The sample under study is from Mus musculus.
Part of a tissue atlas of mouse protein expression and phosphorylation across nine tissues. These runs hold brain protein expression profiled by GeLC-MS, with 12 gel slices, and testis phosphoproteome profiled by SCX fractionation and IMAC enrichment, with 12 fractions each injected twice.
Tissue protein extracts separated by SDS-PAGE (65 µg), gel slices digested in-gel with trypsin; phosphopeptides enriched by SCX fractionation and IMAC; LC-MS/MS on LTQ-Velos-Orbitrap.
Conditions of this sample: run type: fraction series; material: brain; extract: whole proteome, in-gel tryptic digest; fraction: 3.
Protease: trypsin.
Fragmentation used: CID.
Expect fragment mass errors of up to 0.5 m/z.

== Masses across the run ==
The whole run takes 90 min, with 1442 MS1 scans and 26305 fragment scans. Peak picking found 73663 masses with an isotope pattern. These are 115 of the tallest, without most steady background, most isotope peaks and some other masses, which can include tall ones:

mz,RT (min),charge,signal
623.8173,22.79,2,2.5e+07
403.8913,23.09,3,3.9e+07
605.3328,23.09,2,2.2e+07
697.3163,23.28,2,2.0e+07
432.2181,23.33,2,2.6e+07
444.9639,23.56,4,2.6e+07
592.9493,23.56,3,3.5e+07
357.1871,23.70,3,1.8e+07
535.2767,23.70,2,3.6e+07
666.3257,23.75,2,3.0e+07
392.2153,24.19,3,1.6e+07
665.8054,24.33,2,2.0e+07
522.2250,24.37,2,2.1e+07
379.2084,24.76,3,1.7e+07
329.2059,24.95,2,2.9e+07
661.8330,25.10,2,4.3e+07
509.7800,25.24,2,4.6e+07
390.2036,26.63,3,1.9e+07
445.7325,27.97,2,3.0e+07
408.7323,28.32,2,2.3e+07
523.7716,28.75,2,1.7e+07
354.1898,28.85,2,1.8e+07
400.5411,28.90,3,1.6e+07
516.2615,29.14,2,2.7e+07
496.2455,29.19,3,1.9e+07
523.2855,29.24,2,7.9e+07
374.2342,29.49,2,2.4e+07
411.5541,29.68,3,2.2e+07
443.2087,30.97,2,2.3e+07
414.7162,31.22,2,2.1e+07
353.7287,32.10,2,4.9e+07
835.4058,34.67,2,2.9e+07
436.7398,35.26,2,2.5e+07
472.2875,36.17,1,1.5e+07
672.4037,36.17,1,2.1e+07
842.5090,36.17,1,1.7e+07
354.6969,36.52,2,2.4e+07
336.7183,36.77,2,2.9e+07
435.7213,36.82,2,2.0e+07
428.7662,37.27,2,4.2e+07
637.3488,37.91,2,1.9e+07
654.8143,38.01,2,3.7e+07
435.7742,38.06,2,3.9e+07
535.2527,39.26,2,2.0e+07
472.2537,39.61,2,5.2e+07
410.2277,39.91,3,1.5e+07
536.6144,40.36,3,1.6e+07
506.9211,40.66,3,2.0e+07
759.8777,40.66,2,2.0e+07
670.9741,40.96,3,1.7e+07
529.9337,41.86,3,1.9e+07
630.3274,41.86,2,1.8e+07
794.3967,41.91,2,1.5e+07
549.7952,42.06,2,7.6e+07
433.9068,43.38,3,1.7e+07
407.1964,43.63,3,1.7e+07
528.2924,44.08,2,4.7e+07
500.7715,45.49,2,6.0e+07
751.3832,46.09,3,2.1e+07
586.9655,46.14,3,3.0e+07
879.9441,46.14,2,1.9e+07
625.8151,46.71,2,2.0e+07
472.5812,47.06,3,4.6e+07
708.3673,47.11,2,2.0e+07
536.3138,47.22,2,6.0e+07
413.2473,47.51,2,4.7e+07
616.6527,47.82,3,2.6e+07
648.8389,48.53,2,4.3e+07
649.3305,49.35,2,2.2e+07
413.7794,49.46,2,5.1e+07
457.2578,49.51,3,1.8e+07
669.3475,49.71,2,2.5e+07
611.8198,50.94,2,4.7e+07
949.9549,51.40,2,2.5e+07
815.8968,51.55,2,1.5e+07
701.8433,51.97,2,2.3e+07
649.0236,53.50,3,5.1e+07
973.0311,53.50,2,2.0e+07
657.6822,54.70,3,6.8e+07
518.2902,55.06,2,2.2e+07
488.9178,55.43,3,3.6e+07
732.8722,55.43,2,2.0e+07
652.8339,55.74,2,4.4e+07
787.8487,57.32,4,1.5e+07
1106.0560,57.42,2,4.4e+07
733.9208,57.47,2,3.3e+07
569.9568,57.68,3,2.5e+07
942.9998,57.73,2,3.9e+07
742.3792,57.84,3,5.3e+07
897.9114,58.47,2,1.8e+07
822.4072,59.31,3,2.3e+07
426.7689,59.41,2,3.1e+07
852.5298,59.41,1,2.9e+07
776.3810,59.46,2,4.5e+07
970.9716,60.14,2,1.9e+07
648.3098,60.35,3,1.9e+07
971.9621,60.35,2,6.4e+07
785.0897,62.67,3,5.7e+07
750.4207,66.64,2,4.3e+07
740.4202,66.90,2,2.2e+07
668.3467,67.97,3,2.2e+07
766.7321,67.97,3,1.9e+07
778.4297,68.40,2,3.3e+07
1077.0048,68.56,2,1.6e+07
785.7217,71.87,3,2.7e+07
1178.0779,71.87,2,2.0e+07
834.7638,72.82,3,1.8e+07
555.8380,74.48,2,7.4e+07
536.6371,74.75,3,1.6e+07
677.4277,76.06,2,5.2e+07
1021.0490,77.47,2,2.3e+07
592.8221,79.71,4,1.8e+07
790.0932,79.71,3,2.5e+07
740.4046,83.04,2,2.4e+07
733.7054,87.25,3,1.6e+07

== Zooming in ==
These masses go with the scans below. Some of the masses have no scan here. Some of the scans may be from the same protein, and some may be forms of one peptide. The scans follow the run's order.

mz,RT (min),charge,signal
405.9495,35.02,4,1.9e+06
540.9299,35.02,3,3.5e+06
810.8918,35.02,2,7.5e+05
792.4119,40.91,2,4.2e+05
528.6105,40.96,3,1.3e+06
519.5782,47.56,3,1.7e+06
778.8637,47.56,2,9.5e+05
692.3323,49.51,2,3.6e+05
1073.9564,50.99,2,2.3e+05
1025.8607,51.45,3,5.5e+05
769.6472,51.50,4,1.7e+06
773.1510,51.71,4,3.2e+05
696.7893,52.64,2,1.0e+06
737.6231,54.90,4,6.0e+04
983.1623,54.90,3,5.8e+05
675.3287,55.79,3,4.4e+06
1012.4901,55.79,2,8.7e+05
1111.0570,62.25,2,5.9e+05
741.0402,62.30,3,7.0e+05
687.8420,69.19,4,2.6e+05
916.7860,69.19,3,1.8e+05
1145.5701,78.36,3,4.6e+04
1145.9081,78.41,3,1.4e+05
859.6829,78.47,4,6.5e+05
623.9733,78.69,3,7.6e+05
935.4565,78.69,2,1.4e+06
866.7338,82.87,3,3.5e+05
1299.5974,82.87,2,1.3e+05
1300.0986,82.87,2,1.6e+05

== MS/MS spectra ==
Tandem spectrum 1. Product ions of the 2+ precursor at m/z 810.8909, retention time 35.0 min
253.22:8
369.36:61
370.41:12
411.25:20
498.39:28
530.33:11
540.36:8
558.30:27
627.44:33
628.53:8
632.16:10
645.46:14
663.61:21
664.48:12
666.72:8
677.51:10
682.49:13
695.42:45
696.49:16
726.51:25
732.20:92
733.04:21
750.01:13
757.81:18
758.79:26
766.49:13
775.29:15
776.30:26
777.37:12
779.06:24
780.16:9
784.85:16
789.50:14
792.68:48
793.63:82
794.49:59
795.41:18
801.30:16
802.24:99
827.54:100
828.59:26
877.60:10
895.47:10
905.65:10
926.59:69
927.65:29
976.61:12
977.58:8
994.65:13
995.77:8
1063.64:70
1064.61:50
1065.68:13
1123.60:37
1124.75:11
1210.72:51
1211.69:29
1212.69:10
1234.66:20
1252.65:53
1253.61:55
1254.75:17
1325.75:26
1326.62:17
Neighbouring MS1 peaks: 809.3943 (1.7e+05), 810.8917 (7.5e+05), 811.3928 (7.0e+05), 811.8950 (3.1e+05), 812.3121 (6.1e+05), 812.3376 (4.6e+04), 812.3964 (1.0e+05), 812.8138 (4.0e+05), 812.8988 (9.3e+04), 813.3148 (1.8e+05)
Hits:
  ASHDFHVTVEEPPR | almost certain, 99%
Protein: Neural cell adhesion molecule L1-like protein (Chl1, P70232)
Annotated peaks: 369.36 (y3), 370.41 (y3 isotope), 411.25 (b4), 498.39 (y4), 530.33 (a5), 540.36 (b5-H2O), 558.30 (b5), 627.44 (y5), 628.53 (y5 isotope), 663.61 (y11++), 695.42 (b6), 696.49 (b6 isotope), 726.51 (y6), 732.20 (y12++), 766.49 (a7 or y13-H2O++), 802.24 (precursor-H2O++), 827.54 (y7), 828.59 (y7 isotope), 877.60 (b8-H2O), 895.47 (b8), 926.59 (y8), 927.65 (y8 isotope), 976.61 (b9-H2O), 977.58 (b9-H2O isotope), 994.65 (b9), 995.77 (b9 isotope), 1063.64 (y9), 1064.61 (y9 isotope), 1123.60 (b10), 1124.75 (b10 isotope), 1210.72 (y10), 1211.69 (y10 isotope), 1234.66 (b11-H2O), 1252.65 (b11), 1325.75 (y11), 1326.62 (y11 isotope)

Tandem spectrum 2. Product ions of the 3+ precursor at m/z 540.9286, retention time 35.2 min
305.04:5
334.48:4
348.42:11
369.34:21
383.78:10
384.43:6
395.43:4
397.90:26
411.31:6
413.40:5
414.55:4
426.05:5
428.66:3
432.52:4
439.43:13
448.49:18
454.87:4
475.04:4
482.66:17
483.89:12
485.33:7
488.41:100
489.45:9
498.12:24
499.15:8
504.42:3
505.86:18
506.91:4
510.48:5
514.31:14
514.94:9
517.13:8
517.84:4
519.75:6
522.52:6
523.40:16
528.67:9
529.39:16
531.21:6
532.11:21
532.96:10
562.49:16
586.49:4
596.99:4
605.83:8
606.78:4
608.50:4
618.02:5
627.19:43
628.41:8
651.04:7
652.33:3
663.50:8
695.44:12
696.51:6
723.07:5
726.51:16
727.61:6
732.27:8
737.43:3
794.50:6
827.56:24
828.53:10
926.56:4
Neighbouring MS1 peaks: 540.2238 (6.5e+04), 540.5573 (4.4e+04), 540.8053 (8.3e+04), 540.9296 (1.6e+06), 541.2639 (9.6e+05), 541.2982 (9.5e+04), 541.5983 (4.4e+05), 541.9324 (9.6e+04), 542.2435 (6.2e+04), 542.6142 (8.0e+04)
The same neutral mass as scan 1, at another charge and at about the same time. Recurring here: scan 1's b4, b6, y3, y6, y7, y8 and y11++.
Hits:
  ASHDFHVTVEEPPR | almost certain, 99%
Protein: Neural cell adhesion molecule L1-like protein (Chl1, P70232)
Annotated peaks: 348.42 (b6++), 369.34 (y3), 397.90 (b7++), 411.31 (b4), 439.43 (b8-H2O++), 448.49 (b8++), 488.41 (y12+++), 498.12 (b9++), 523.40 (y9-H2O++), 562.49 (b10++), 627.19 (b11++), 663.50 (y11++), 695.44 (b6), 696.51 (b6 isotope), 726.51 (y6), 727.61 (y6 isotope), 794.50 (b7), 827.56 (y7), 828.53 (y7 isotope), 926.56 (y8)

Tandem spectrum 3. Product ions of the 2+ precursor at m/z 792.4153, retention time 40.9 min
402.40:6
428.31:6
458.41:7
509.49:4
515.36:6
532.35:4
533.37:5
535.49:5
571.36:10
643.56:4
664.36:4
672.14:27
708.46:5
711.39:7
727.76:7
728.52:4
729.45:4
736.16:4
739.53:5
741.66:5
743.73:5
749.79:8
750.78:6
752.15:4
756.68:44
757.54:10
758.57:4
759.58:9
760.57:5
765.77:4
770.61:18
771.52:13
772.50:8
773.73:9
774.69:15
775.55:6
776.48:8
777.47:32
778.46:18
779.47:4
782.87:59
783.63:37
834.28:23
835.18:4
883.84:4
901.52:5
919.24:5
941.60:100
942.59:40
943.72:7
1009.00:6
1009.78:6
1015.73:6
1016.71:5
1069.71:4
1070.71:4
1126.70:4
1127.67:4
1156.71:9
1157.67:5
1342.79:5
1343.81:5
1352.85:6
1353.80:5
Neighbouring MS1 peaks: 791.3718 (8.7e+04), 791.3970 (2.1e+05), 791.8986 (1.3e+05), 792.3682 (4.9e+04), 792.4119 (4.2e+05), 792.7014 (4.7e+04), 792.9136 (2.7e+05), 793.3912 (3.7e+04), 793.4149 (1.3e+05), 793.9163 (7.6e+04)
Hits:
  IQWSKPGSELPEGR | almost certain, 99%
Protein: Neural cell adhesion molecule L1-like protein (Chl1, P70232)
Annotated peaks: 428.31 (b3), 458.41 (y4), 515.36 (b4), 535.49 (y10++), 571.36 (y5), 643.56 (b5), 672.14 (y12++), 770.61 (y7-NH3), 941.60 (y9), 942.59 (y9 isotope), 1069.71 (y10), 1126.70 (b10), 1156.71 (y11), 1157.67 (y11 isotope), 1342.79 (y12), 1352.85 (b12), 1353.80 (b12 isotope)

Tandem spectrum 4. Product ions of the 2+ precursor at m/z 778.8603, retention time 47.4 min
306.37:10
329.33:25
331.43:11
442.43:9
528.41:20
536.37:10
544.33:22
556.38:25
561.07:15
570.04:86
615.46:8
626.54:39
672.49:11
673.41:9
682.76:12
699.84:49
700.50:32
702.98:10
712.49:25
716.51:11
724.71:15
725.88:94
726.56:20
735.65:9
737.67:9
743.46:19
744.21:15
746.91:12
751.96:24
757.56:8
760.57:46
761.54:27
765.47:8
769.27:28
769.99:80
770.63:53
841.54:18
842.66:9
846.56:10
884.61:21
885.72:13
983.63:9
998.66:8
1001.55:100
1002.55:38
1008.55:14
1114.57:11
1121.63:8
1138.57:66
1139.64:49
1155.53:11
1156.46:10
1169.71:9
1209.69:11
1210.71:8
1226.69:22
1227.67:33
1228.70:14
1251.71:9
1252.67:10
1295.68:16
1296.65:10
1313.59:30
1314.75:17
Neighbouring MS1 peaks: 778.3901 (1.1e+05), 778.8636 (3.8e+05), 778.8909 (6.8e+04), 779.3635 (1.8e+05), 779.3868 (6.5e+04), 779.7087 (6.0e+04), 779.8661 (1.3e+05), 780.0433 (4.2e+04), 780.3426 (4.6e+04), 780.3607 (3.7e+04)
Hits:
  SAFLHC[+57.0215]EYFASPK | almost certain, 99%
Protein: Neural cell adhesion molecule L1-like protein (Chl1, P70232)
Annotated peaks: 306.37 (b3), 331.43 (y3), 528.41 (a5), 556.38 (b5), 570.04 (y9++), 626.54 (y10++), 699.84 (y11++), 712.49 (y6), 716.51 (b6), 735.65 (y12++), 769.99 (precursor-H2O++), 841.54 (y7), 842.66 (y7 isotope), 1001.55 (y8), 1002.55 (y8 isotope), 1008.55 (b8), 1121.63 (y9-NH3), 1138.57 (y9), 1139.64 (y9 isotope), 1155.53 (b9), 1226.69 (b10), 1251.71 (y10), 1295.68 (b11-H2O), 1296.65 (b11-H2O isotope), 1313.59 (b11), 1314.75 (b11 isotope)

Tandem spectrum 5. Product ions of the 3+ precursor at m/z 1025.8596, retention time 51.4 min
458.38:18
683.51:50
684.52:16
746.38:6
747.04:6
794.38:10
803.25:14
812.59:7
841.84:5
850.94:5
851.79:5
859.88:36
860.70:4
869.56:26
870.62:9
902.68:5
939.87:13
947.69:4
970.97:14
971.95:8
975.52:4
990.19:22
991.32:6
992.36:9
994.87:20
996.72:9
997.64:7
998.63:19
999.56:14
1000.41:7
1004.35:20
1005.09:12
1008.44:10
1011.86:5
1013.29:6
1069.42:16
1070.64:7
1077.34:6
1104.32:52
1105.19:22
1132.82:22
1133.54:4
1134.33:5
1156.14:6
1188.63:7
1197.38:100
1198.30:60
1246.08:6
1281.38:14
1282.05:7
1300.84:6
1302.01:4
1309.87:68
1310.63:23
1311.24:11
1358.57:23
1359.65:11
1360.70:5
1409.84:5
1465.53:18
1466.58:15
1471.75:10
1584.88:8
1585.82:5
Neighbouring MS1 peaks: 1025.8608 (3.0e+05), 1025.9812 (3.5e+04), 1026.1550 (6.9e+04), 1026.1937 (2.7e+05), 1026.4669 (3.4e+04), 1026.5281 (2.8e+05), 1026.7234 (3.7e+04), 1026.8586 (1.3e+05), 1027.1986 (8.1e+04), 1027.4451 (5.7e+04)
Hits:
  KKPQSAVYSTGSSGILLC[+57.0215]EAEGEPQPTIK | almost certain, 99%
Protein: Neural cell adhesion molecule L1-like protein (Chl1, P70232)
Annotated peaks: 458.38 (y4), 683.51 (y6), 684.52 (y6 isotope), 746.38 (b15++), 803.25 (b16++), 812.59 (y7), 859.88 (b17++), 869.56 (y8), 870.62 (y8 isotope), 902.68 (b8), 939.87 (b18++ or b27+++), 998.63 (y9), 999.56 (y9 isotope), 1004.35 (b19++), 1104.32 (b21++), 1132.82 (b22++), 1197.38 (b23++), 1300.84 (b25-H2O++), 1309.87 (b25++), 1358.57 (y12 or b26++), 1465.53 (b28++ or y28-H2O++), 1471.75 (y13), 1584.88 (y14), 1585.82 (y14 isotope)

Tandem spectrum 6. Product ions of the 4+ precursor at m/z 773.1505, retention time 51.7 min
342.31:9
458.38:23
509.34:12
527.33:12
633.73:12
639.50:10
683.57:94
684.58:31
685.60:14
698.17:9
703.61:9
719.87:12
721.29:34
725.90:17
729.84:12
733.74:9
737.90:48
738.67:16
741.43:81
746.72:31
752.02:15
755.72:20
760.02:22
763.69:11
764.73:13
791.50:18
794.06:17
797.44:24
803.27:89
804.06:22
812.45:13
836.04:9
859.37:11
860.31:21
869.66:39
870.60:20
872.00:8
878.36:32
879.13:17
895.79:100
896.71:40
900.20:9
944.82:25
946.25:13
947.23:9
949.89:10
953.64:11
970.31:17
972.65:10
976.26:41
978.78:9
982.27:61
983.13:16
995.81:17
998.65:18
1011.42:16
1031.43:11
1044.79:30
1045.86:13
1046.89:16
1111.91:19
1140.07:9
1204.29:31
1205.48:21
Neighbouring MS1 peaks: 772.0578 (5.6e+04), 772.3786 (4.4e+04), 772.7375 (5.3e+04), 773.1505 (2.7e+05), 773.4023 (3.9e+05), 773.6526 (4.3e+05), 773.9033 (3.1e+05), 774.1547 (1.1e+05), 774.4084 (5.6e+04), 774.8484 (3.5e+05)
Hits:
  KKPQSAVYSTGSSGILLC[+71.0371]EAEGEPQPTIK | about even, 40%
Protein: Neural cell adhesion molecule L1-like protein (Chl1, P70232), if the peptide is right
Annotated peaks: 458.38 (y4), 683.57 (y6), 684.58 (y6 isotope), 741.43 (b21+++), 746.72 (b15++), 803.27 (b16++), 812.45 (y7), 869.66 (y8), 870.60 (y8 isotope), 878.36 (b25+++), 998.65 (y9), 1011.42 (b19++), 1046.89 (b20++), 1140.07 (b22++), 1204.29 (b23++)

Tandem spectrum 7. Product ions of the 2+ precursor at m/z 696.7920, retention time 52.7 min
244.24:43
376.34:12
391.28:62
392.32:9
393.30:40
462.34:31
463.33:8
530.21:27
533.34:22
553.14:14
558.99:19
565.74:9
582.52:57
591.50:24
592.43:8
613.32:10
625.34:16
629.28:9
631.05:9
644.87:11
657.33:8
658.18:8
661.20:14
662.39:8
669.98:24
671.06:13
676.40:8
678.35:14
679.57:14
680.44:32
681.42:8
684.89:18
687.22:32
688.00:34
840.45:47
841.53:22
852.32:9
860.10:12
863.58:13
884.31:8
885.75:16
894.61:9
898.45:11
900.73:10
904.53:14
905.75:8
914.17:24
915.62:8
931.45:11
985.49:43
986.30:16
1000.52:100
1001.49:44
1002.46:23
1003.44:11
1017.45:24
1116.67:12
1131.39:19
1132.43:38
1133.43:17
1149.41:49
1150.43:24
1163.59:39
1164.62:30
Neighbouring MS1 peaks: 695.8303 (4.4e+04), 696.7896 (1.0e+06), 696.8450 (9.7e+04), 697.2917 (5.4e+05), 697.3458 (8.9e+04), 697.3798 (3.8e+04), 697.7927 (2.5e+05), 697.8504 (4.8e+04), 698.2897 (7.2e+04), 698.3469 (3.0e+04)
Hits:
  NDYC[+57.0215]C[+57.0215]FAAFPK | almost certain, 99%
Protein: Neural cell adhesion molecule L1-like protein (Chl1, P70232)
Annotated peaks: 244.24 (y2), 391.28 (y3), 392.32 (y3 isotope), 393.30 (b3), 462.34 (y4), 463.33 (y4 isotope), 533.34 (y5), 553.14 (b4), 582.52 (y9++), 680.44 (y6), 681.42 (y6 isotope), 688.00 (precursor-H2O++), 840.45 (y7), 841.53 (y7 isotope), 931.45 (b7), 1000.52 (y8), 1001.49 (y8 isotope), 1131.39 (b9-H2O), 1132.43 (b9-NH3), 1133.43 (b9-NH3 isotope), 1149.41 (b9), 1150.43 (b9 isotope), 1163.59 (y9), 1164.62 (y9 isotope)

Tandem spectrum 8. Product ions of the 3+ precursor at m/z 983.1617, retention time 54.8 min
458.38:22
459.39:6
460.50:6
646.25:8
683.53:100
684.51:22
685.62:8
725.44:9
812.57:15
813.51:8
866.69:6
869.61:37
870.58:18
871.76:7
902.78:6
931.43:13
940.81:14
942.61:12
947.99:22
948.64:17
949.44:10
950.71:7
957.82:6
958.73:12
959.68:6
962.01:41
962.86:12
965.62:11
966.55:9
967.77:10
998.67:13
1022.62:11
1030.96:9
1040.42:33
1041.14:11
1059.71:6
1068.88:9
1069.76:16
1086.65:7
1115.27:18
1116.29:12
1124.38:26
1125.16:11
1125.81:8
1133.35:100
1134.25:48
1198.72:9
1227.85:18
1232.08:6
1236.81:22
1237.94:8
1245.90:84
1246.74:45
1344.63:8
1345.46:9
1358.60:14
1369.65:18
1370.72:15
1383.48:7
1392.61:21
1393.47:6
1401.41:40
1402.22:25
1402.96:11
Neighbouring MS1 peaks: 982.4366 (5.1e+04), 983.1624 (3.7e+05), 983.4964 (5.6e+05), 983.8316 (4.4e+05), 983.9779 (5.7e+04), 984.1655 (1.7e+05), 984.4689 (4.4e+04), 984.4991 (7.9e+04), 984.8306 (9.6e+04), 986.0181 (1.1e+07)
Against scan 5, this peptide measures about 128.09 Da lighter. Shared peaks include that scan's y4, y6, y7, y8 and y9. Shifted by that mass, divided by the ion's charge: that scan's b21++ to 1040.42 (b20++ here), b22++ to 1068.88 (b21++ here), b23++ to 1133.35 (b22++ here), b25++ to 1245.90 (b24++ here).
Hits:
  KPQSAVYSTGSSGILLC[+57.0215]EAEGEPQPTIK | highly likely, 90%
Protein: Neural cell adhesion molecule L1-like protein (Chl1, P70232)
Annotated peaks: 458.38 (y4), 459.39 (y4 isotope), 683.53 (y6), 684.51 (y6 isotope), 812.57 (y7), 813.51 (y7 isotope), 866.69 (b17-H2O++), 869.61 (y8), 870.58 (y8 isotope), 998.67 (y9), 1040.42 (b20++), 1059.71 (b21-H2O++), 1068.88 (b21++), 1069.76 (y10), 1124.38 (b22-H2O++), 1133.35 (b22++), 1198.72 (y11), 1236.81 (b24-H2O++), 1245.90 (b24++), 1344.63 (b26++), 1358.60 (y12), 1401.41 (b27++)

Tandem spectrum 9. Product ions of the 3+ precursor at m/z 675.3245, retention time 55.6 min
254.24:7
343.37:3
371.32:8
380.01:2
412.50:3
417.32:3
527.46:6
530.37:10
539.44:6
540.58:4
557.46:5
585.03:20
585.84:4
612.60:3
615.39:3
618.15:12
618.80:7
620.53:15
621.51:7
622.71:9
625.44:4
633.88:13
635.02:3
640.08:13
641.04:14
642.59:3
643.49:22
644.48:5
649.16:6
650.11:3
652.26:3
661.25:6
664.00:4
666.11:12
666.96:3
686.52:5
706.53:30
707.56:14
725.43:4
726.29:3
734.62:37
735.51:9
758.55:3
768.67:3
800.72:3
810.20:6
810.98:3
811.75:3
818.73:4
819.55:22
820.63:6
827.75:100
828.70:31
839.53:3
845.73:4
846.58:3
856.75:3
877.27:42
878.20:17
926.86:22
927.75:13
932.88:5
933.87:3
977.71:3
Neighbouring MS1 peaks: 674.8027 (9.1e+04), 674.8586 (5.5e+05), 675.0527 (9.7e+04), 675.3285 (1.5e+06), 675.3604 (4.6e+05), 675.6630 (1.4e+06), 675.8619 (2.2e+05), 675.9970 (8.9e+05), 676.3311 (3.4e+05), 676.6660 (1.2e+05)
Hits:
  ATVVWEVADETHPLEGDR | highly likely, 90%
Protein: Neural cell adhesion molecule L1-like protein (Chl1, P70232)
Annotated peaks: 254.24 (b3-H2O), 371.32 (b4), 527.46 (y9++), 557.46 (b5), 585.03 (y10++ or y15+++), 618.15 (y16+++), 620.53 (y11++), 734.62 (y13++), 827.75 (y14++), 877.27 (y15++), 926.86 (y16++)

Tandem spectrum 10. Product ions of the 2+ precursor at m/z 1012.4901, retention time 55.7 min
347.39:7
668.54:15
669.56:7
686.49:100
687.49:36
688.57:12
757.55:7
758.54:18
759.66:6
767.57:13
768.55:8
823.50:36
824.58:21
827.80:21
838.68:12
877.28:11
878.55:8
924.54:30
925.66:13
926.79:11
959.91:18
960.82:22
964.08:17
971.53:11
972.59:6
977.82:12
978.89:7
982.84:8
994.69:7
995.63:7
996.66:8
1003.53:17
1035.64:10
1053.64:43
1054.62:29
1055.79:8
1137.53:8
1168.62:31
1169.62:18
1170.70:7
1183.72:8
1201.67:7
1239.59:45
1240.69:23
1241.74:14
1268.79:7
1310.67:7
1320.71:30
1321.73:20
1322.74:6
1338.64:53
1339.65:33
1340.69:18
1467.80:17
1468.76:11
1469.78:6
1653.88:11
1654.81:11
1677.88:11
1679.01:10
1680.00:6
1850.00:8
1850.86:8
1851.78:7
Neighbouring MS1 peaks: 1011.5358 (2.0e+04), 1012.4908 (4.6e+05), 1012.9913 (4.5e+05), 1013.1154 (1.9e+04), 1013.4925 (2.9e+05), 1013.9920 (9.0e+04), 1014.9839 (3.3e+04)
Hits:
  ATVVWEVADETHPLEGDR | almost certain, 99%
Protein: Neural cell adhesion molecule L1-like protein (Chl1, P70232)
Annotated peaks: 347.39 (y3), 668.54 (b6-H2O or y6-H2O), 686.49 (y6 or b6), 757.55 (a7), 767.57 (b7-H2O), 768.55 (b7-H2O isotope), 823.50 (y7), 824.58 (y7 isotope), 827.80 (y14++), 838.68 (b8-H2O), 877.28 (y15++), 924.54 (y8), 925.66 (y8 isotope), 971.53 (b9), 972.59 (b9 isotope), 1003.53 (precursor-H2O++), 1035.64 (y9-H2O), 1053.64 (y9), 1054.62 (y9 isotope), 1168.62 (y10), 1169.62 (y10 isotope), 1183.72 (b11-H2O), 1201.67 (b11), 1239.59 (y11), 1240.69 (y11 isotope), 1310.67 (a12), 1320.71 (b12-H2O or y12-H2O), 1338.64 (y12), 1339.65 (y12 isotope), 1467.80 (y13), 1468.76 (y13 isotope), 1653.88 (y14), 1654.81 (y14 isotope), 1677.88 (b15), 1679.01 (b15 isotope), 1850.00 (b17), 1850.86 (b17 isotope)

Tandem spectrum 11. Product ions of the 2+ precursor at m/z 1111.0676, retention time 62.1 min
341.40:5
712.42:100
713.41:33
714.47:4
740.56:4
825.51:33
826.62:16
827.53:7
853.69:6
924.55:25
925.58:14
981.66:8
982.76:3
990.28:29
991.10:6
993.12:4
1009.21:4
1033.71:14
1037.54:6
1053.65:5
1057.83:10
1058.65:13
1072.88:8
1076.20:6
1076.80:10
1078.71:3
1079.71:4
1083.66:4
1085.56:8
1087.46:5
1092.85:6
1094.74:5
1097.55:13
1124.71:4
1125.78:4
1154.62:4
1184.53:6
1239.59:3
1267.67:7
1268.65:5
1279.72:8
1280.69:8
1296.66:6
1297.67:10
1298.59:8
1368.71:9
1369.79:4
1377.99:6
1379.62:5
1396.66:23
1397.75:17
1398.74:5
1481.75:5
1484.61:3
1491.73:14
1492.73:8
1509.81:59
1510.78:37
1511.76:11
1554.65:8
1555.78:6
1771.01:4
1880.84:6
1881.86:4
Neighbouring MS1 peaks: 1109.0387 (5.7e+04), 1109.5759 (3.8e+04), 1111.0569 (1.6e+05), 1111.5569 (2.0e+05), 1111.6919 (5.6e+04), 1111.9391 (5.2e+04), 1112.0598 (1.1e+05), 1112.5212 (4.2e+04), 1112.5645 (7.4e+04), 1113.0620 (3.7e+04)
Hits:
  IEPIDVEEGDSIVLPC[+57.0215]NPPK | highly likely, 90%
Protein: Neural cell adhesion molecule L1-like protein (Chl1, P70232)
Annotated peaks: 341.40 (y3), 712.42 (y6), 713.41 (y6 isotope), 825.51 (y7), 826.62 (y7 isotope), 924.55 (y8), 990.28 (y18++), 1037.54 (y9), 1097.55 (b10), 1124.71 (y10), 1125.78 (y10 isotope), 1184.53 (b11), 1239.59 (y11), 1280.69 (b12-NH3), 1296.66 (y12), 1297.67 (b12), 1298.59 (b12 isotope), 1368.71 (a13), 1396.66 (b13), 1397.75 (b13 isotope), 1481.75 (a14), 1491.73 (b14-H2O), 1492.73 (b14-H2O isotope), 1509.81 (b14), 1510.78 (b14 isotope), 1554.65 (y14), 1555.78 (y14 isotope), 1880.84 (b17), 1881.86 (b17 isotope)

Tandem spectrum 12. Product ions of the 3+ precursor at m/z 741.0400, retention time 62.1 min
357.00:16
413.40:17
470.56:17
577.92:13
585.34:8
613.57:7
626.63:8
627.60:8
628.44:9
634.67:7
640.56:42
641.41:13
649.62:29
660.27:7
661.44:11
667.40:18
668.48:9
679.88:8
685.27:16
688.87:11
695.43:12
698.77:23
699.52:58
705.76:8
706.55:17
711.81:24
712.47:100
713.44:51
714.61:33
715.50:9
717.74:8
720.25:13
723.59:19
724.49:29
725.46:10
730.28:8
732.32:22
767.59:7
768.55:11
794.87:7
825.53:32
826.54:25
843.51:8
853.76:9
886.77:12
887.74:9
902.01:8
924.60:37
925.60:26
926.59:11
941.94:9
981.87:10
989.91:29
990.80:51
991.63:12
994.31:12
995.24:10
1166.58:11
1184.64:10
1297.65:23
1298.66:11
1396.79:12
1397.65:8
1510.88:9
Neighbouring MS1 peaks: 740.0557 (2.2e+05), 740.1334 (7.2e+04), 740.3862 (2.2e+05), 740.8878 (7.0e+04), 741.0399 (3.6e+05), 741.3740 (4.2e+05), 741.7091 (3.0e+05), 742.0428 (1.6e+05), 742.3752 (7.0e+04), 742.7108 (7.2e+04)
The same neutral mass as scan 11, at another charge and at about the same time. The peaks in common include that scan's b11, b12, b13, y6, y7 and y8.
Hits:
  IEPIDVEEGDSIVLPC[+57.0215]NPPK | highly likely, 90%
Protein: Neural cell adhesion molecule L1-like protein (Chl1, P70232)
Annotated peaks: 357.00 (y6++), 413.40 (y7++), 640.56 (b12-H2O++), 649.62 (b12++), 667.40 (b6), 668.48 (b6 isotope), 695.43 (y6-NH3), 712.47 (y6), 768.55 (a7), 794.87 (b15-H2O++), 825.53 (y7), 924.60 (y8), 941.94 (y17++), 989.91 (b18++ or y18++), 1166.58 (b11-H2O), 1184.64 (b11), 1297.65 (b12), 1298.66 (b12 isotope), 1396.79 (b13), 1397.65 (b13 isotope)

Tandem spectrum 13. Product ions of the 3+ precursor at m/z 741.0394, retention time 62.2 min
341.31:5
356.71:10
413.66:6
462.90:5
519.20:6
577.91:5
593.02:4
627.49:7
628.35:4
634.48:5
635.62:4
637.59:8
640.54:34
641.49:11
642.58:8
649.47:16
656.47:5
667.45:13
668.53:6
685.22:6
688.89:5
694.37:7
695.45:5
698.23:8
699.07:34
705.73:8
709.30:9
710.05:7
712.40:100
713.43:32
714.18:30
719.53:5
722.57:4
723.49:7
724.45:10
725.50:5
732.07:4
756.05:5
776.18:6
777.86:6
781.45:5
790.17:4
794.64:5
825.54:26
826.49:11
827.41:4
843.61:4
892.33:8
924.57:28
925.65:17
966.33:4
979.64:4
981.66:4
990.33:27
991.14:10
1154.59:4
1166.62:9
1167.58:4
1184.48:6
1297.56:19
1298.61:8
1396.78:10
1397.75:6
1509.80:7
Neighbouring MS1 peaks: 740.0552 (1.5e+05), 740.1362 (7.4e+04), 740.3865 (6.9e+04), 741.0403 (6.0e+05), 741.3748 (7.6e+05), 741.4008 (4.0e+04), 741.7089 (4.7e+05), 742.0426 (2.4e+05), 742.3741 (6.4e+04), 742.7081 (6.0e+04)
The same precursor as scan 12 and at about the same time. Shared peaks include scan 12's b6, b11, b12, b13, y6, y6++, y7 and y8.
Hits:
  IEPIDVEEGDSIVLPC[+57.0215]NPPK | almost certain, 99%
Protein: Neural cell adhesion molecule L1-like protein (Chl1, P70232)
Annotated peaks: 341.31 (y3), 356.71 (y6++), 462.90 (y8++), 593.02 (b11++), 640.54 (b12-H2O++), 649.47 (b6-H2O or b12++), 667.45 (b6), 668.53 (b6 isotope), 694.37 (y6-H2O), 699.07 (b13++), 712.40 (y6), 777.86 (y14++), 825.54 (y7), 826.49 (y7 isotope), 924.57 (y8), 925.65 (y8 isotope), 990.33 (y18++), 1166.62 (b11-H2O), 1167.58 (b11-H2O isotope), 1184.48 (b11), 1297.56 (b12), 1298.61 (b12 isotope), 1396.78 (b13), 1397.75 (b13 isotope), 1509.80 (b14)

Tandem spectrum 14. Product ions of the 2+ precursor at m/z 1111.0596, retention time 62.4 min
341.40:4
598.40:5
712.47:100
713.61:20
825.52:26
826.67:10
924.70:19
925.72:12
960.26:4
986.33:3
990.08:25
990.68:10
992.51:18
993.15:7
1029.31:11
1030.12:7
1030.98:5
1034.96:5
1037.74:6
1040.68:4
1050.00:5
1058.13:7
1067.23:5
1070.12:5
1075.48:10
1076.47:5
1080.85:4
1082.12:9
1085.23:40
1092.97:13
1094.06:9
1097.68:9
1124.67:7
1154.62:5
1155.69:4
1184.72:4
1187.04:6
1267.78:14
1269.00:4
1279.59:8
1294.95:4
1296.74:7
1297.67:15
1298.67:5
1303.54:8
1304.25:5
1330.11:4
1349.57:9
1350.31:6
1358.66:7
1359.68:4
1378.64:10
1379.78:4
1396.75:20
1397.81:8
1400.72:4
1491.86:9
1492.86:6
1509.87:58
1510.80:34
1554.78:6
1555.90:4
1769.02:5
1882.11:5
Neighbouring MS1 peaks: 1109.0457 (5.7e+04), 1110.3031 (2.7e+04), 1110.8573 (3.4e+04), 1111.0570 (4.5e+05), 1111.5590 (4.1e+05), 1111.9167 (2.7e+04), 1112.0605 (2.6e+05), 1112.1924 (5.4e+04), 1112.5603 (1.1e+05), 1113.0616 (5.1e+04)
Same neutral mass as scan 12, in a different charge state and at about the same time. Shared peaks include scan 12's b11, b12, b13, y6, y7 and y8.
Hits:
  IEPIDVEEGDSIVLPC[+57.0215]NPPK | almost certain, 99%
Protein: Neural cell adhesion molecule L1-like protein (Chl1, P70232)
Annotated peaks: 341.40 (y3), 598.40 (y5-NH3), 712.47 (y6), 825.52 (y7), 826.67 (y7 isotope), 924.70 (y8), 925.72 (y8 isotope), 990.08 (y18++), 1037.74 (y9), 1097.68 (b10), 1124.67 (y10), 1184.72 (b11), 1279.59 (b12-H2O or y12-NH3), 1296.74 (y12), 1297.67 (b12), 1298.67 (b12 isotope), 1378.64 (b13-H2O), 1396.75 (b13), 1397.81 (b13 isotope), 1491.86 (b14-H2O), 1509.87 (b14), 1510.80 (b14 isotope), 1554.78 (y14), 1555.90 (y14 isotope), 1769.02 (y16), 1882.11 (y17)

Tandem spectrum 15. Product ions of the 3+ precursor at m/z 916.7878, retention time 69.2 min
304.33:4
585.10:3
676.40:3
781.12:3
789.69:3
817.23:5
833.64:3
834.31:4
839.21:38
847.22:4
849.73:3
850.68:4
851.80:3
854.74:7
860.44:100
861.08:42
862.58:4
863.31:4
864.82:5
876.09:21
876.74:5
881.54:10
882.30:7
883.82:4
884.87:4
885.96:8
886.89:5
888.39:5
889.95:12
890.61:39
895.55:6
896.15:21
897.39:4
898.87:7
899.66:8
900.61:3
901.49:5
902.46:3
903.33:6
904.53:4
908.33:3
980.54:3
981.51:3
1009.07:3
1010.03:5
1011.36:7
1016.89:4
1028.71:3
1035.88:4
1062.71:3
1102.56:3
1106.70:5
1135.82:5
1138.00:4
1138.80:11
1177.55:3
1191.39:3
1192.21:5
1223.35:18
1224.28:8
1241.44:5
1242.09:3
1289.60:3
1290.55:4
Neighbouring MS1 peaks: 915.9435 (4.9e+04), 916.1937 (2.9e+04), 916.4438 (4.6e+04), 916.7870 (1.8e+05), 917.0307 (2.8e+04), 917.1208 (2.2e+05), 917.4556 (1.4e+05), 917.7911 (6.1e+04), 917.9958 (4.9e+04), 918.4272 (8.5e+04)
Hits:
  GLPPLHIYWM[+15.9949]NIELEHIEQDER | almost certain, 98%
Protein: Neural cell adhesion molecule L1-like protein (Chl1, P70232)
Annotated peaks: 676.40 (y5), 860.44 (y20+++), 980.54 (b16++), 1223.35 (b20++), 1289.60 (y20++)

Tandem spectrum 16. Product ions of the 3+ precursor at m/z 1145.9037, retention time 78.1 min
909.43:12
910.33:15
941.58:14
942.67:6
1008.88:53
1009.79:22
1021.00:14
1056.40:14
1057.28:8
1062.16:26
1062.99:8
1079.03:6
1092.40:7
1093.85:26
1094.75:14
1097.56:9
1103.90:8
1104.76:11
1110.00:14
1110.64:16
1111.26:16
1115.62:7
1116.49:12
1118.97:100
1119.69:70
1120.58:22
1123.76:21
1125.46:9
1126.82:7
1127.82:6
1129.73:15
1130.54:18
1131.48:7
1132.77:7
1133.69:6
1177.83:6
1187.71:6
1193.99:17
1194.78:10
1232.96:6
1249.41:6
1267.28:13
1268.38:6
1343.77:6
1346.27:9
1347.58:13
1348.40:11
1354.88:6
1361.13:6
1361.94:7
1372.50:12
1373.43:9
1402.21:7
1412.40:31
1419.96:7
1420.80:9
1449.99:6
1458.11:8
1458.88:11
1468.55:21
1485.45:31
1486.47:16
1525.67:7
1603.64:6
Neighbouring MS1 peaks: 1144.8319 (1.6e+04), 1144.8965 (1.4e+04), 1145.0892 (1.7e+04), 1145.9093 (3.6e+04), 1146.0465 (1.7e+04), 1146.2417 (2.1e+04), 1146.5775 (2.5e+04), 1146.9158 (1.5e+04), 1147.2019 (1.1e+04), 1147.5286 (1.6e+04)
Hits:
  GDTLLLEC[+57.0215]FAEGLPTPHIQ[+0.9840]WSKPGSELPEGR | about even, 40%
Protein: Neural cell adhesion molecule L1-like protein (Chl1, P70232), if the peptide is right
Annotated peaks: 910.33 (y16++), 941.58 (y9), 942.67 (y9 isotope), 1008.88 (y18++), 1193.99 (y22++), 1249.41 (b11), 1347.58 (y24++), 1412.40 (y25++)

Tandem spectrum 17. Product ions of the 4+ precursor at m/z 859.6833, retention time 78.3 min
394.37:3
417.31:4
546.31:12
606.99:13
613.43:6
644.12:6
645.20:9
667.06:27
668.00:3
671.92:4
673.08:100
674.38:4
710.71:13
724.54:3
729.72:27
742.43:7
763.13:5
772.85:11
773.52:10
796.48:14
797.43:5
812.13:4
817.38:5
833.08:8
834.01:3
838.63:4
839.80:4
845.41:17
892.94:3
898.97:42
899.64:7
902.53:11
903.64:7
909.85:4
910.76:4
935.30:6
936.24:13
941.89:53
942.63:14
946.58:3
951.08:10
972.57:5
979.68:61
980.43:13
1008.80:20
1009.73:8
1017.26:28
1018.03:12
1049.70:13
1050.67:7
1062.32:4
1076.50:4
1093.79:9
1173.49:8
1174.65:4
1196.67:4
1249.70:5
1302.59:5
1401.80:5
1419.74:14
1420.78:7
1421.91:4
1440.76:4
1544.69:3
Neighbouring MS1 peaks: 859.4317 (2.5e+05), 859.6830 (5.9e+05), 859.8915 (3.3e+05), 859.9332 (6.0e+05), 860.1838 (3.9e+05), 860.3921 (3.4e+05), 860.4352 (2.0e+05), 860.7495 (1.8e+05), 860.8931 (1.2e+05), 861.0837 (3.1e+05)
Hits:
  GDTLLLEC[+57.0215]FAEGLPTPHIQWSKPGSELPEGR selected as M+1 | highly likely, 85%
Protein: Neural cell adhesion molecule L1-like protein (Chl1, P70232)
Annotated peaks: 394.37 (y7++), 606.99 (y16+++), 613.43 (b6), 671.92 (y12++), 673.08 (y18+++), 710.71 (y19+++ or b13++), 724.54 (b7-H2O), 729.72 (y20+++), 742.43 (b7), 772.85 (y21+++), 796.48 (y22+++), 845.41 (y23+++), 902.53 (b8), 903.64 (b8 isotope), 909.85 (y16++), 941.89 (y25+++ or y9), 951.08 (y17-H2O++), 1008.80 (y18++), 1017.26 (y27+++), 1049.70 (b9), 1050.67 (b9 isotope), 1093.79 (y20++), 1249.70 (b11), 1401.80 (b13-H2O), 1419.74 (b13), 1420.78 (b13 isotope)

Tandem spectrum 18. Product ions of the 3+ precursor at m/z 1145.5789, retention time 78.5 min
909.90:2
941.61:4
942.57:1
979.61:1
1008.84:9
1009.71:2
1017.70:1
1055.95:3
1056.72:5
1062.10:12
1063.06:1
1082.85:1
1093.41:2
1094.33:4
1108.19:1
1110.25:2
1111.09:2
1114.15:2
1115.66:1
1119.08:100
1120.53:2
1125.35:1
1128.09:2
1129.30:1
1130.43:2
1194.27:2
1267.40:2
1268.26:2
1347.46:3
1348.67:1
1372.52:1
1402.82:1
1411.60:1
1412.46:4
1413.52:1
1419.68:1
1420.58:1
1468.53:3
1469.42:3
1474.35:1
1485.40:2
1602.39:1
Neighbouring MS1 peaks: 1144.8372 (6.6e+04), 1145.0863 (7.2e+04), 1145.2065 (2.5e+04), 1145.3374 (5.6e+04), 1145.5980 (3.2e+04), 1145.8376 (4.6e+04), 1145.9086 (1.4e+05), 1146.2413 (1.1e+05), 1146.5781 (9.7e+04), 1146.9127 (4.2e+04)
Hits:
  GDTLLLEC[+57.0215]FAEGLPTPHIQWSKPGSELPEGR | highly likely, 90%
Protein: Neural cell adhesion molecule L1-like protein (Chl1, P70232)
Annotated peaks: 1008.84 (y18++), 1267.40 (y23++), 1347.46 (y24++), 1468.53 (y26++)

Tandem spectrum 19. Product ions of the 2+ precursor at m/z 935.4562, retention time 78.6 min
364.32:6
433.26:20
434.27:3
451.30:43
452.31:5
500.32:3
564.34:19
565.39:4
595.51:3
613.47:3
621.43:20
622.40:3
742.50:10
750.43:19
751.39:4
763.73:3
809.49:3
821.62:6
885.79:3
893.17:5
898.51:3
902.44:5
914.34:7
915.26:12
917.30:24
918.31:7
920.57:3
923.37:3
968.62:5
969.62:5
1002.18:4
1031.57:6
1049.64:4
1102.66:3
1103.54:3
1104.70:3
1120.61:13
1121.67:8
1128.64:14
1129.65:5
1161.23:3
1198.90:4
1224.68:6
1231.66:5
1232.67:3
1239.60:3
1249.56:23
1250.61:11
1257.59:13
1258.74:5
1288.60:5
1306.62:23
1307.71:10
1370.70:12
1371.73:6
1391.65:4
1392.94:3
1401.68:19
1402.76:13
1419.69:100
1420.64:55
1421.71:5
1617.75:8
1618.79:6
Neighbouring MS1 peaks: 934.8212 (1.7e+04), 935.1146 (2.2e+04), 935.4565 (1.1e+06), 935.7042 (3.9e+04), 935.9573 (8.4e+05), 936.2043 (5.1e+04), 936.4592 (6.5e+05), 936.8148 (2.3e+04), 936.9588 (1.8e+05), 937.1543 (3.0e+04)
Hits:
  GDTLLLEC[+57.0215]FAEGLPTPH | almost certain, 99%
Protein: Neural cell adhesion molecule L1-like protein (Chl1, P70232)
Annotated peaks: 433.26 (y4-H2O), 451.30 (y4), 452.31 (y4 isotope), 500.32 (b5), 564.34 (y5), 565.39 (y5 isotope), 595.51 (b6-H2O), 613.47 (b6), 621.43 (y6), 622.40 (y6 isotope), 742.50 (b7), 750.43 (y7), 751.39 (y7 isotope), 902.44 (b8), 968.62 (y9), 1031.57 (b9-H2O), 1049.64 (b9), 1102.66 (b10-H2O), 1103.54 (b10-NH3), 1120.61 (b10), 1121.67 (b10 isotope), 1128.64 (y10), 1129.65 (y10 isotope), 1231.66 (b11-H2O), 1232.67 (b11-H2O isotope), 1239.60 (y11-H2O), 1249.56 (b11), 1250.61 (b11 isotope), 1257.59 (y11), 1258.74 (y11 isotope), 1288.60 (b12-H2O), 1306.62 (b12), 1307.71 (b12 isotope), 1370.70 (y12), 1371.73 (y12 isotope), 1401.68 (b13-H2O), 1402.76 (b13-H2O isotope), 1419.69 (b13), 1420.64 (b13 isotope), 1617.75 (b15), 1618.79 (b15 isotope)

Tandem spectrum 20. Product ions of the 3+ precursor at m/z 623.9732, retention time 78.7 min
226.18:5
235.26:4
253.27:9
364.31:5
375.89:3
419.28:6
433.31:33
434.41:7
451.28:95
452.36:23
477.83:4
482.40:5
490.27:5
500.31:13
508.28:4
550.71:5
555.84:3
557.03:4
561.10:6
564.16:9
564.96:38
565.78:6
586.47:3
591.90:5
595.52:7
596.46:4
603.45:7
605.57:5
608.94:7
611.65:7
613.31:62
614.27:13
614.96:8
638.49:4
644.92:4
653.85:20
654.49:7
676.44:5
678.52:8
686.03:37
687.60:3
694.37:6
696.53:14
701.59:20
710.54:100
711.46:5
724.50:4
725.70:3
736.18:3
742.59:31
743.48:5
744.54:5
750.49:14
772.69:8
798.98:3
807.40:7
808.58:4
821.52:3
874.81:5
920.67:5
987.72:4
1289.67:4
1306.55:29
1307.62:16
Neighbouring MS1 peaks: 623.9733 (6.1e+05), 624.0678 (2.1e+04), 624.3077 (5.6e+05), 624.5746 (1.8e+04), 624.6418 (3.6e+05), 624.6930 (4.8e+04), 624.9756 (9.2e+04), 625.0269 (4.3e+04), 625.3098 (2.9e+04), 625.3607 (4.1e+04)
Same neutral mass as scan 19, in a different charge state and at about the same time. Shared peaks include scan 19's b5, b6, b12, y4, y5 and y7.
Hits:
  GDTLLLEC[+57.0215]FAEGLPTPH | almost certain, 99%
Protein: Neural cell adhesion molecule L1-like protein (Chl1, P70232)
Annotated peaks: 226.18 (y4++), 235.26 (y2-H2O), 253.27 (y2), 375.89 (y7++), 433.31 (y4-H2O), 434.41 (y4-H2O isotope), 451.28 (y4), 452.36 (y4 isotope), 482.40 (b5-H2O), 500.31 (b5), 564.16 (y5), 564.96 (y10++), 603.45 (y6-H2O), 613.31 (b6), 614.27 (b6 isotope), 653.85 (b12++), 686.03 (y12++), 701.59 (b13-H2O++), 710.54 (b13++), 724.50 (b7-H2O), 742.59 (y13++ or b7), 750.49 (y7), 798.98 (y14++), 821.52 (y8), 1306.55 (b12), 1307.62 (b12 isotope)

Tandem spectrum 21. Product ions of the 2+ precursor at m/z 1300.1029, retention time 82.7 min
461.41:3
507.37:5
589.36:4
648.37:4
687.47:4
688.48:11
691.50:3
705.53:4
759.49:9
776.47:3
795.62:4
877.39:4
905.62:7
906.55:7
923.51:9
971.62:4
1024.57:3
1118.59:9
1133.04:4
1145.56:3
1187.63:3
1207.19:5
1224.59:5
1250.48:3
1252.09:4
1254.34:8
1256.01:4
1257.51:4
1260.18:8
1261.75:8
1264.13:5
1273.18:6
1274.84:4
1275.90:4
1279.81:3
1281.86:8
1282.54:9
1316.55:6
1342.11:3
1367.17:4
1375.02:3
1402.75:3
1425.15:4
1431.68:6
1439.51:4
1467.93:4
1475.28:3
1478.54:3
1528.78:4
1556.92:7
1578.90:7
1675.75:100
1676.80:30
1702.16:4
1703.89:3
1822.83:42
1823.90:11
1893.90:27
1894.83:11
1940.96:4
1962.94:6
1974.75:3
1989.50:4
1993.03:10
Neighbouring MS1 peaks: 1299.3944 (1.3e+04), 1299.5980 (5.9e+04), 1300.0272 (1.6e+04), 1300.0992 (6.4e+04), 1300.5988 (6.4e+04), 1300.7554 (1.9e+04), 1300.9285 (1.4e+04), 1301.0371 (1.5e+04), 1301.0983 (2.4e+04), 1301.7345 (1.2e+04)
Hits:
  QSYVQVAFPFDEYFQIEC[+57.0215]EAK selected as M+1 | almost certain, 99%
Protein: Neural cell adhesion molecule L1-like protein (Chl1, P70232)
Annotated peaks: 507.37 (y4), 589.36 (b5-NH3), 687.47 (b6-H2O), 688.48 (b6-NH3), 705.53 (b6), 759.49 (b7-NH3), 776.47 (b7), 877.39 (y7), 905.62 (b8-H2O), 906.55 (b8-NH3), 923.51 (b8), 1024.57 (y8), 1187.63 (y9), 1282.54 (b11), 1316.55 (y10), 1431.68 (y11), 1675.75 (y13), 1676.80 (y13 isotope), 1703.89 (b14-H2O), 1822.83 (y14), 1823.90 (y14 isotope), 1893.90 (y15), 1894.83 (y15 isotope), 1962.94 (b16), 1993.03 (y16)

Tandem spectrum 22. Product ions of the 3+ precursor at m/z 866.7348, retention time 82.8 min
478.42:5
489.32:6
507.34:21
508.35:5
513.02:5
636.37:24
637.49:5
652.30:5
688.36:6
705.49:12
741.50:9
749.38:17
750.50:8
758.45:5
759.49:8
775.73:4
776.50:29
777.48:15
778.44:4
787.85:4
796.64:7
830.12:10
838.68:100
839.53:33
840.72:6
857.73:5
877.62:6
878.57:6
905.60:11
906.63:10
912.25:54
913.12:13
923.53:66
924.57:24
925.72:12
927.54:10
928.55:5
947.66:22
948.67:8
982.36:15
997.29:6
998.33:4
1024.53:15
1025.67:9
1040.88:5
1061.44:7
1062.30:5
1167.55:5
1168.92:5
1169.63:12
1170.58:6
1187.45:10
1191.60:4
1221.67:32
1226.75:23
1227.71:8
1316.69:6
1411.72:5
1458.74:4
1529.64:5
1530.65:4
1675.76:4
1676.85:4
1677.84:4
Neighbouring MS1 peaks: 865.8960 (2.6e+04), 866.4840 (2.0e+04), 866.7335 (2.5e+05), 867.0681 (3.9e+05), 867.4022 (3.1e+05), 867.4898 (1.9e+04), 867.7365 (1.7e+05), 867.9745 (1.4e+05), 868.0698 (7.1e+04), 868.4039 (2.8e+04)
Hits:
  QSYVQVAFPFDEYFQIEC[+57.0215]EAK | almost certain, 99%
Protein: Neural cell adhesion molecule L1-like protein (Chl1, P70232)
Annotated peaks: 478.42 (b4), 489.32 (y4-H2O), 507.34 (y4), 508.35 (y4 isotope), 513.02 (y8++), 636.37 (y5), 637.49 (y5 isotope), 688.36 (b6-NH3), 705.49 (b6), 749.38 (y6), 750.50 (y6 isotope), 758.45 (b7-H2O), 759.49 (b7-NH3), 776.50 (b7), 777.48 (b7 isotope), 787.85 (b13++), 838.68 (y13++), 877.62 (y7), 905.60 (b8-H2O), 912.25 (y14++), 923.53 (b8), 924.57 (b8 isotope), 947.66 (y15++), 982.36 (b16++), 997.29 (y16++), 1024.53 (y8), 1025.67 (y8 isotope), 1167.55 (b10), 1169.63 (y9-H2O), 1226.75 (b20++ or y20-H2O++), 1316.69 (y10), 1411.72 (b12), 1675.76 (y13), 1676.85 (y13 isotope)

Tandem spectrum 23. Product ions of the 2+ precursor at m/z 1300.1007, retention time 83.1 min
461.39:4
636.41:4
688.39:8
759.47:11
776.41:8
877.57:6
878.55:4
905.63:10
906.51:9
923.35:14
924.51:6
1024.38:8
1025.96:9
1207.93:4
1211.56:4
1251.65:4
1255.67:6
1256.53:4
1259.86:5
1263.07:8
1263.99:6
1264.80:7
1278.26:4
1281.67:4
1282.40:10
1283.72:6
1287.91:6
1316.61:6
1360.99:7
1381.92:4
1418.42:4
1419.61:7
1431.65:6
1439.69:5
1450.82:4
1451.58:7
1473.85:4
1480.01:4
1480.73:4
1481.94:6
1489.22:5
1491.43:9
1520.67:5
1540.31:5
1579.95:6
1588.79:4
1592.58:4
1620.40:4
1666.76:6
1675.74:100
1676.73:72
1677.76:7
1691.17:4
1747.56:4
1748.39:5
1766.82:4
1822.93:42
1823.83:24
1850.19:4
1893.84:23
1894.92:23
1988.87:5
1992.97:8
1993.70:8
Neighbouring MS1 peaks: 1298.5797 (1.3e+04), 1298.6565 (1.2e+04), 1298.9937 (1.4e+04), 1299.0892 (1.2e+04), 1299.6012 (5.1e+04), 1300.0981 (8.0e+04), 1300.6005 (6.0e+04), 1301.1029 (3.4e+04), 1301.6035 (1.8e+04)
Hits:
  QSYVQVAFPFDEYFQIEC[+57.0215]EAK selected as M+1 | almost certain, 99%
Protein: Neural cell adhesion molecule L1-like protein (Chl1, P70232)
Annotated peaks: 461.39 (b4-NH3), 636.41 (y5), 688.39 (b6-NH3), 759.47 (b7-NH3), 776.41 (b7), 877.57 (y7), 878.55 (y7 isotope), 905.63 (b8-H2O), 923.35 (b8), 924.51 (b8 isotope), 1024.38 (y8), 1264.80 (b11-H2O), 1282.40 (b11), 1316.61 (y10), 1431.65 (y11), 1675.74 (y13), 1676.73 (y13 isotope), 1822.93 (y14), 1823.83 (y14 isotope), 1893.84 (y15), 1894.92 (y15 isotope), 1992.97 (y16)

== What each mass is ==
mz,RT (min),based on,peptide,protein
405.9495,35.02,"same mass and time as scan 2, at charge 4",ASHDFHVTVEEPPR,Chl1
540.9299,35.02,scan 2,ASHDFHVTVEEPPR,Chl1
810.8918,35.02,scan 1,ASHDFHVTVEEPPR,Chl1
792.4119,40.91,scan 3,IQWSKPGSELPEGR,Chl1
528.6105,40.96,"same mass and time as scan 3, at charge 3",IQWSKPGSELPEGR,Chl1
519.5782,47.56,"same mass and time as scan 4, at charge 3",SAFLHC[+57.0215]EYFASPK,Chl1
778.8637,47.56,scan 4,SAFLHC[+57.0215]EYFASPK,Chl1
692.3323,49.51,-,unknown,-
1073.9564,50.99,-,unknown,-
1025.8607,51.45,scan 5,KKPQSAVYSTGSSGILLC[+57.0215]EAEGEPQPTIK,Chl1
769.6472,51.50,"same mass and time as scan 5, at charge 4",KKPQSAVYSTGSSGILLC[+57.0215]EAEGEPQPTIK,Chl1
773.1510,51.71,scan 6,KKPQSAVYSTGSSGILLC[+71.0371]EAEGEPQPTIK (only a guess),"Chl1, if the peptide is right"
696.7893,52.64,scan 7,NDYC[+57.0215]C[+57.0215]FAAFPK,Chl1
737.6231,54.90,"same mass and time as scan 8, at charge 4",KPQSAVYSTGSSGILLC[+57.0215]EAEGEPQPTIK,Chl1
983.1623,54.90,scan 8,KPQSAVYSTGSSGILLC[+57.0215]EAEGEPQPTIK,Chl1
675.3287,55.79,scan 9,ATVVWEVADETHPLEGDR,Chl1
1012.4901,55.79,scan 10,ATVVWEVADETHPLEGDR,Chl1
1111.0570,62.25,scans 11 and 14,IEPIDVEEGDSIVLPC[+57.0215]NPPK,Chl1
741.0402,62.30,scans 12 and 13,IEPIDVEEGDSIVLPC[+57.0215]NPPK,Chl1
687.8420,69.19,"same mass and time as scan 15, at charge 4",GLPPLHIYWM[+15.9949]NIELEHIEQDER,Chl1
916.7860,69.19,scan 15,GLPPLHIYWM[+15.9949]NIELEHIEQDER,Chl1
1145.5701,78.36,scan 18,GDTLLLEC[+57.0215]FAEGLPTPHIQWSKPGSELPEGR,Chl1
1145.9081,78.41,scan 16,GDTLLLEC[+57.0215]FAEGLPTPHIQ[+0.9840]WSKPGSELPEGR (only a guess),"Chl1, if the peptide is right"
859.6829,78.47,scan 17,GDTLLLEC[+57.0215]FAEGLPTPHIQWSKPGSELPEGR selected as M+1,Chl1
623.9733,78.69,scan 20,GDTLLLEC[+57.0215]FAEGLPTPH,Chl1
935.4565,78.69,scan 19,GDTLLLEC[+57.0215]FAEGLPTPH,Chl1
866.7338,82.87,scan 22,QSYVQVAFPFDEYFQIEC[+57.0215]EAK,Chl1
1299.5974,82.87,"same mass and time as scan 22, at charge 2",QSYVQVAFPFDEYFQIEC[+57.0215]EAK,Chl1
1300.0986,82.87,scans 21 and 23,QSYVQVAFPFDEYFQIEC[+57.0215]EAK selected as M+1,Chl1

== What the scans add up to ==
- Scans 1, 2, 3, 4, 5, 7, 8, 9, 10, 11, 12, 13, 14, 15, 17, 18, 19, 20, 21, 22 and 23: 12 peptides of Neural cell adhesion molecule L1-like protein (Chl1, P70232). These scans cover residues 40-60, 138-179, 200-210, 255-285, 319-332, 335-363 and 440-470 of its 1209 residues. Scans 6 and 16 may belong here too.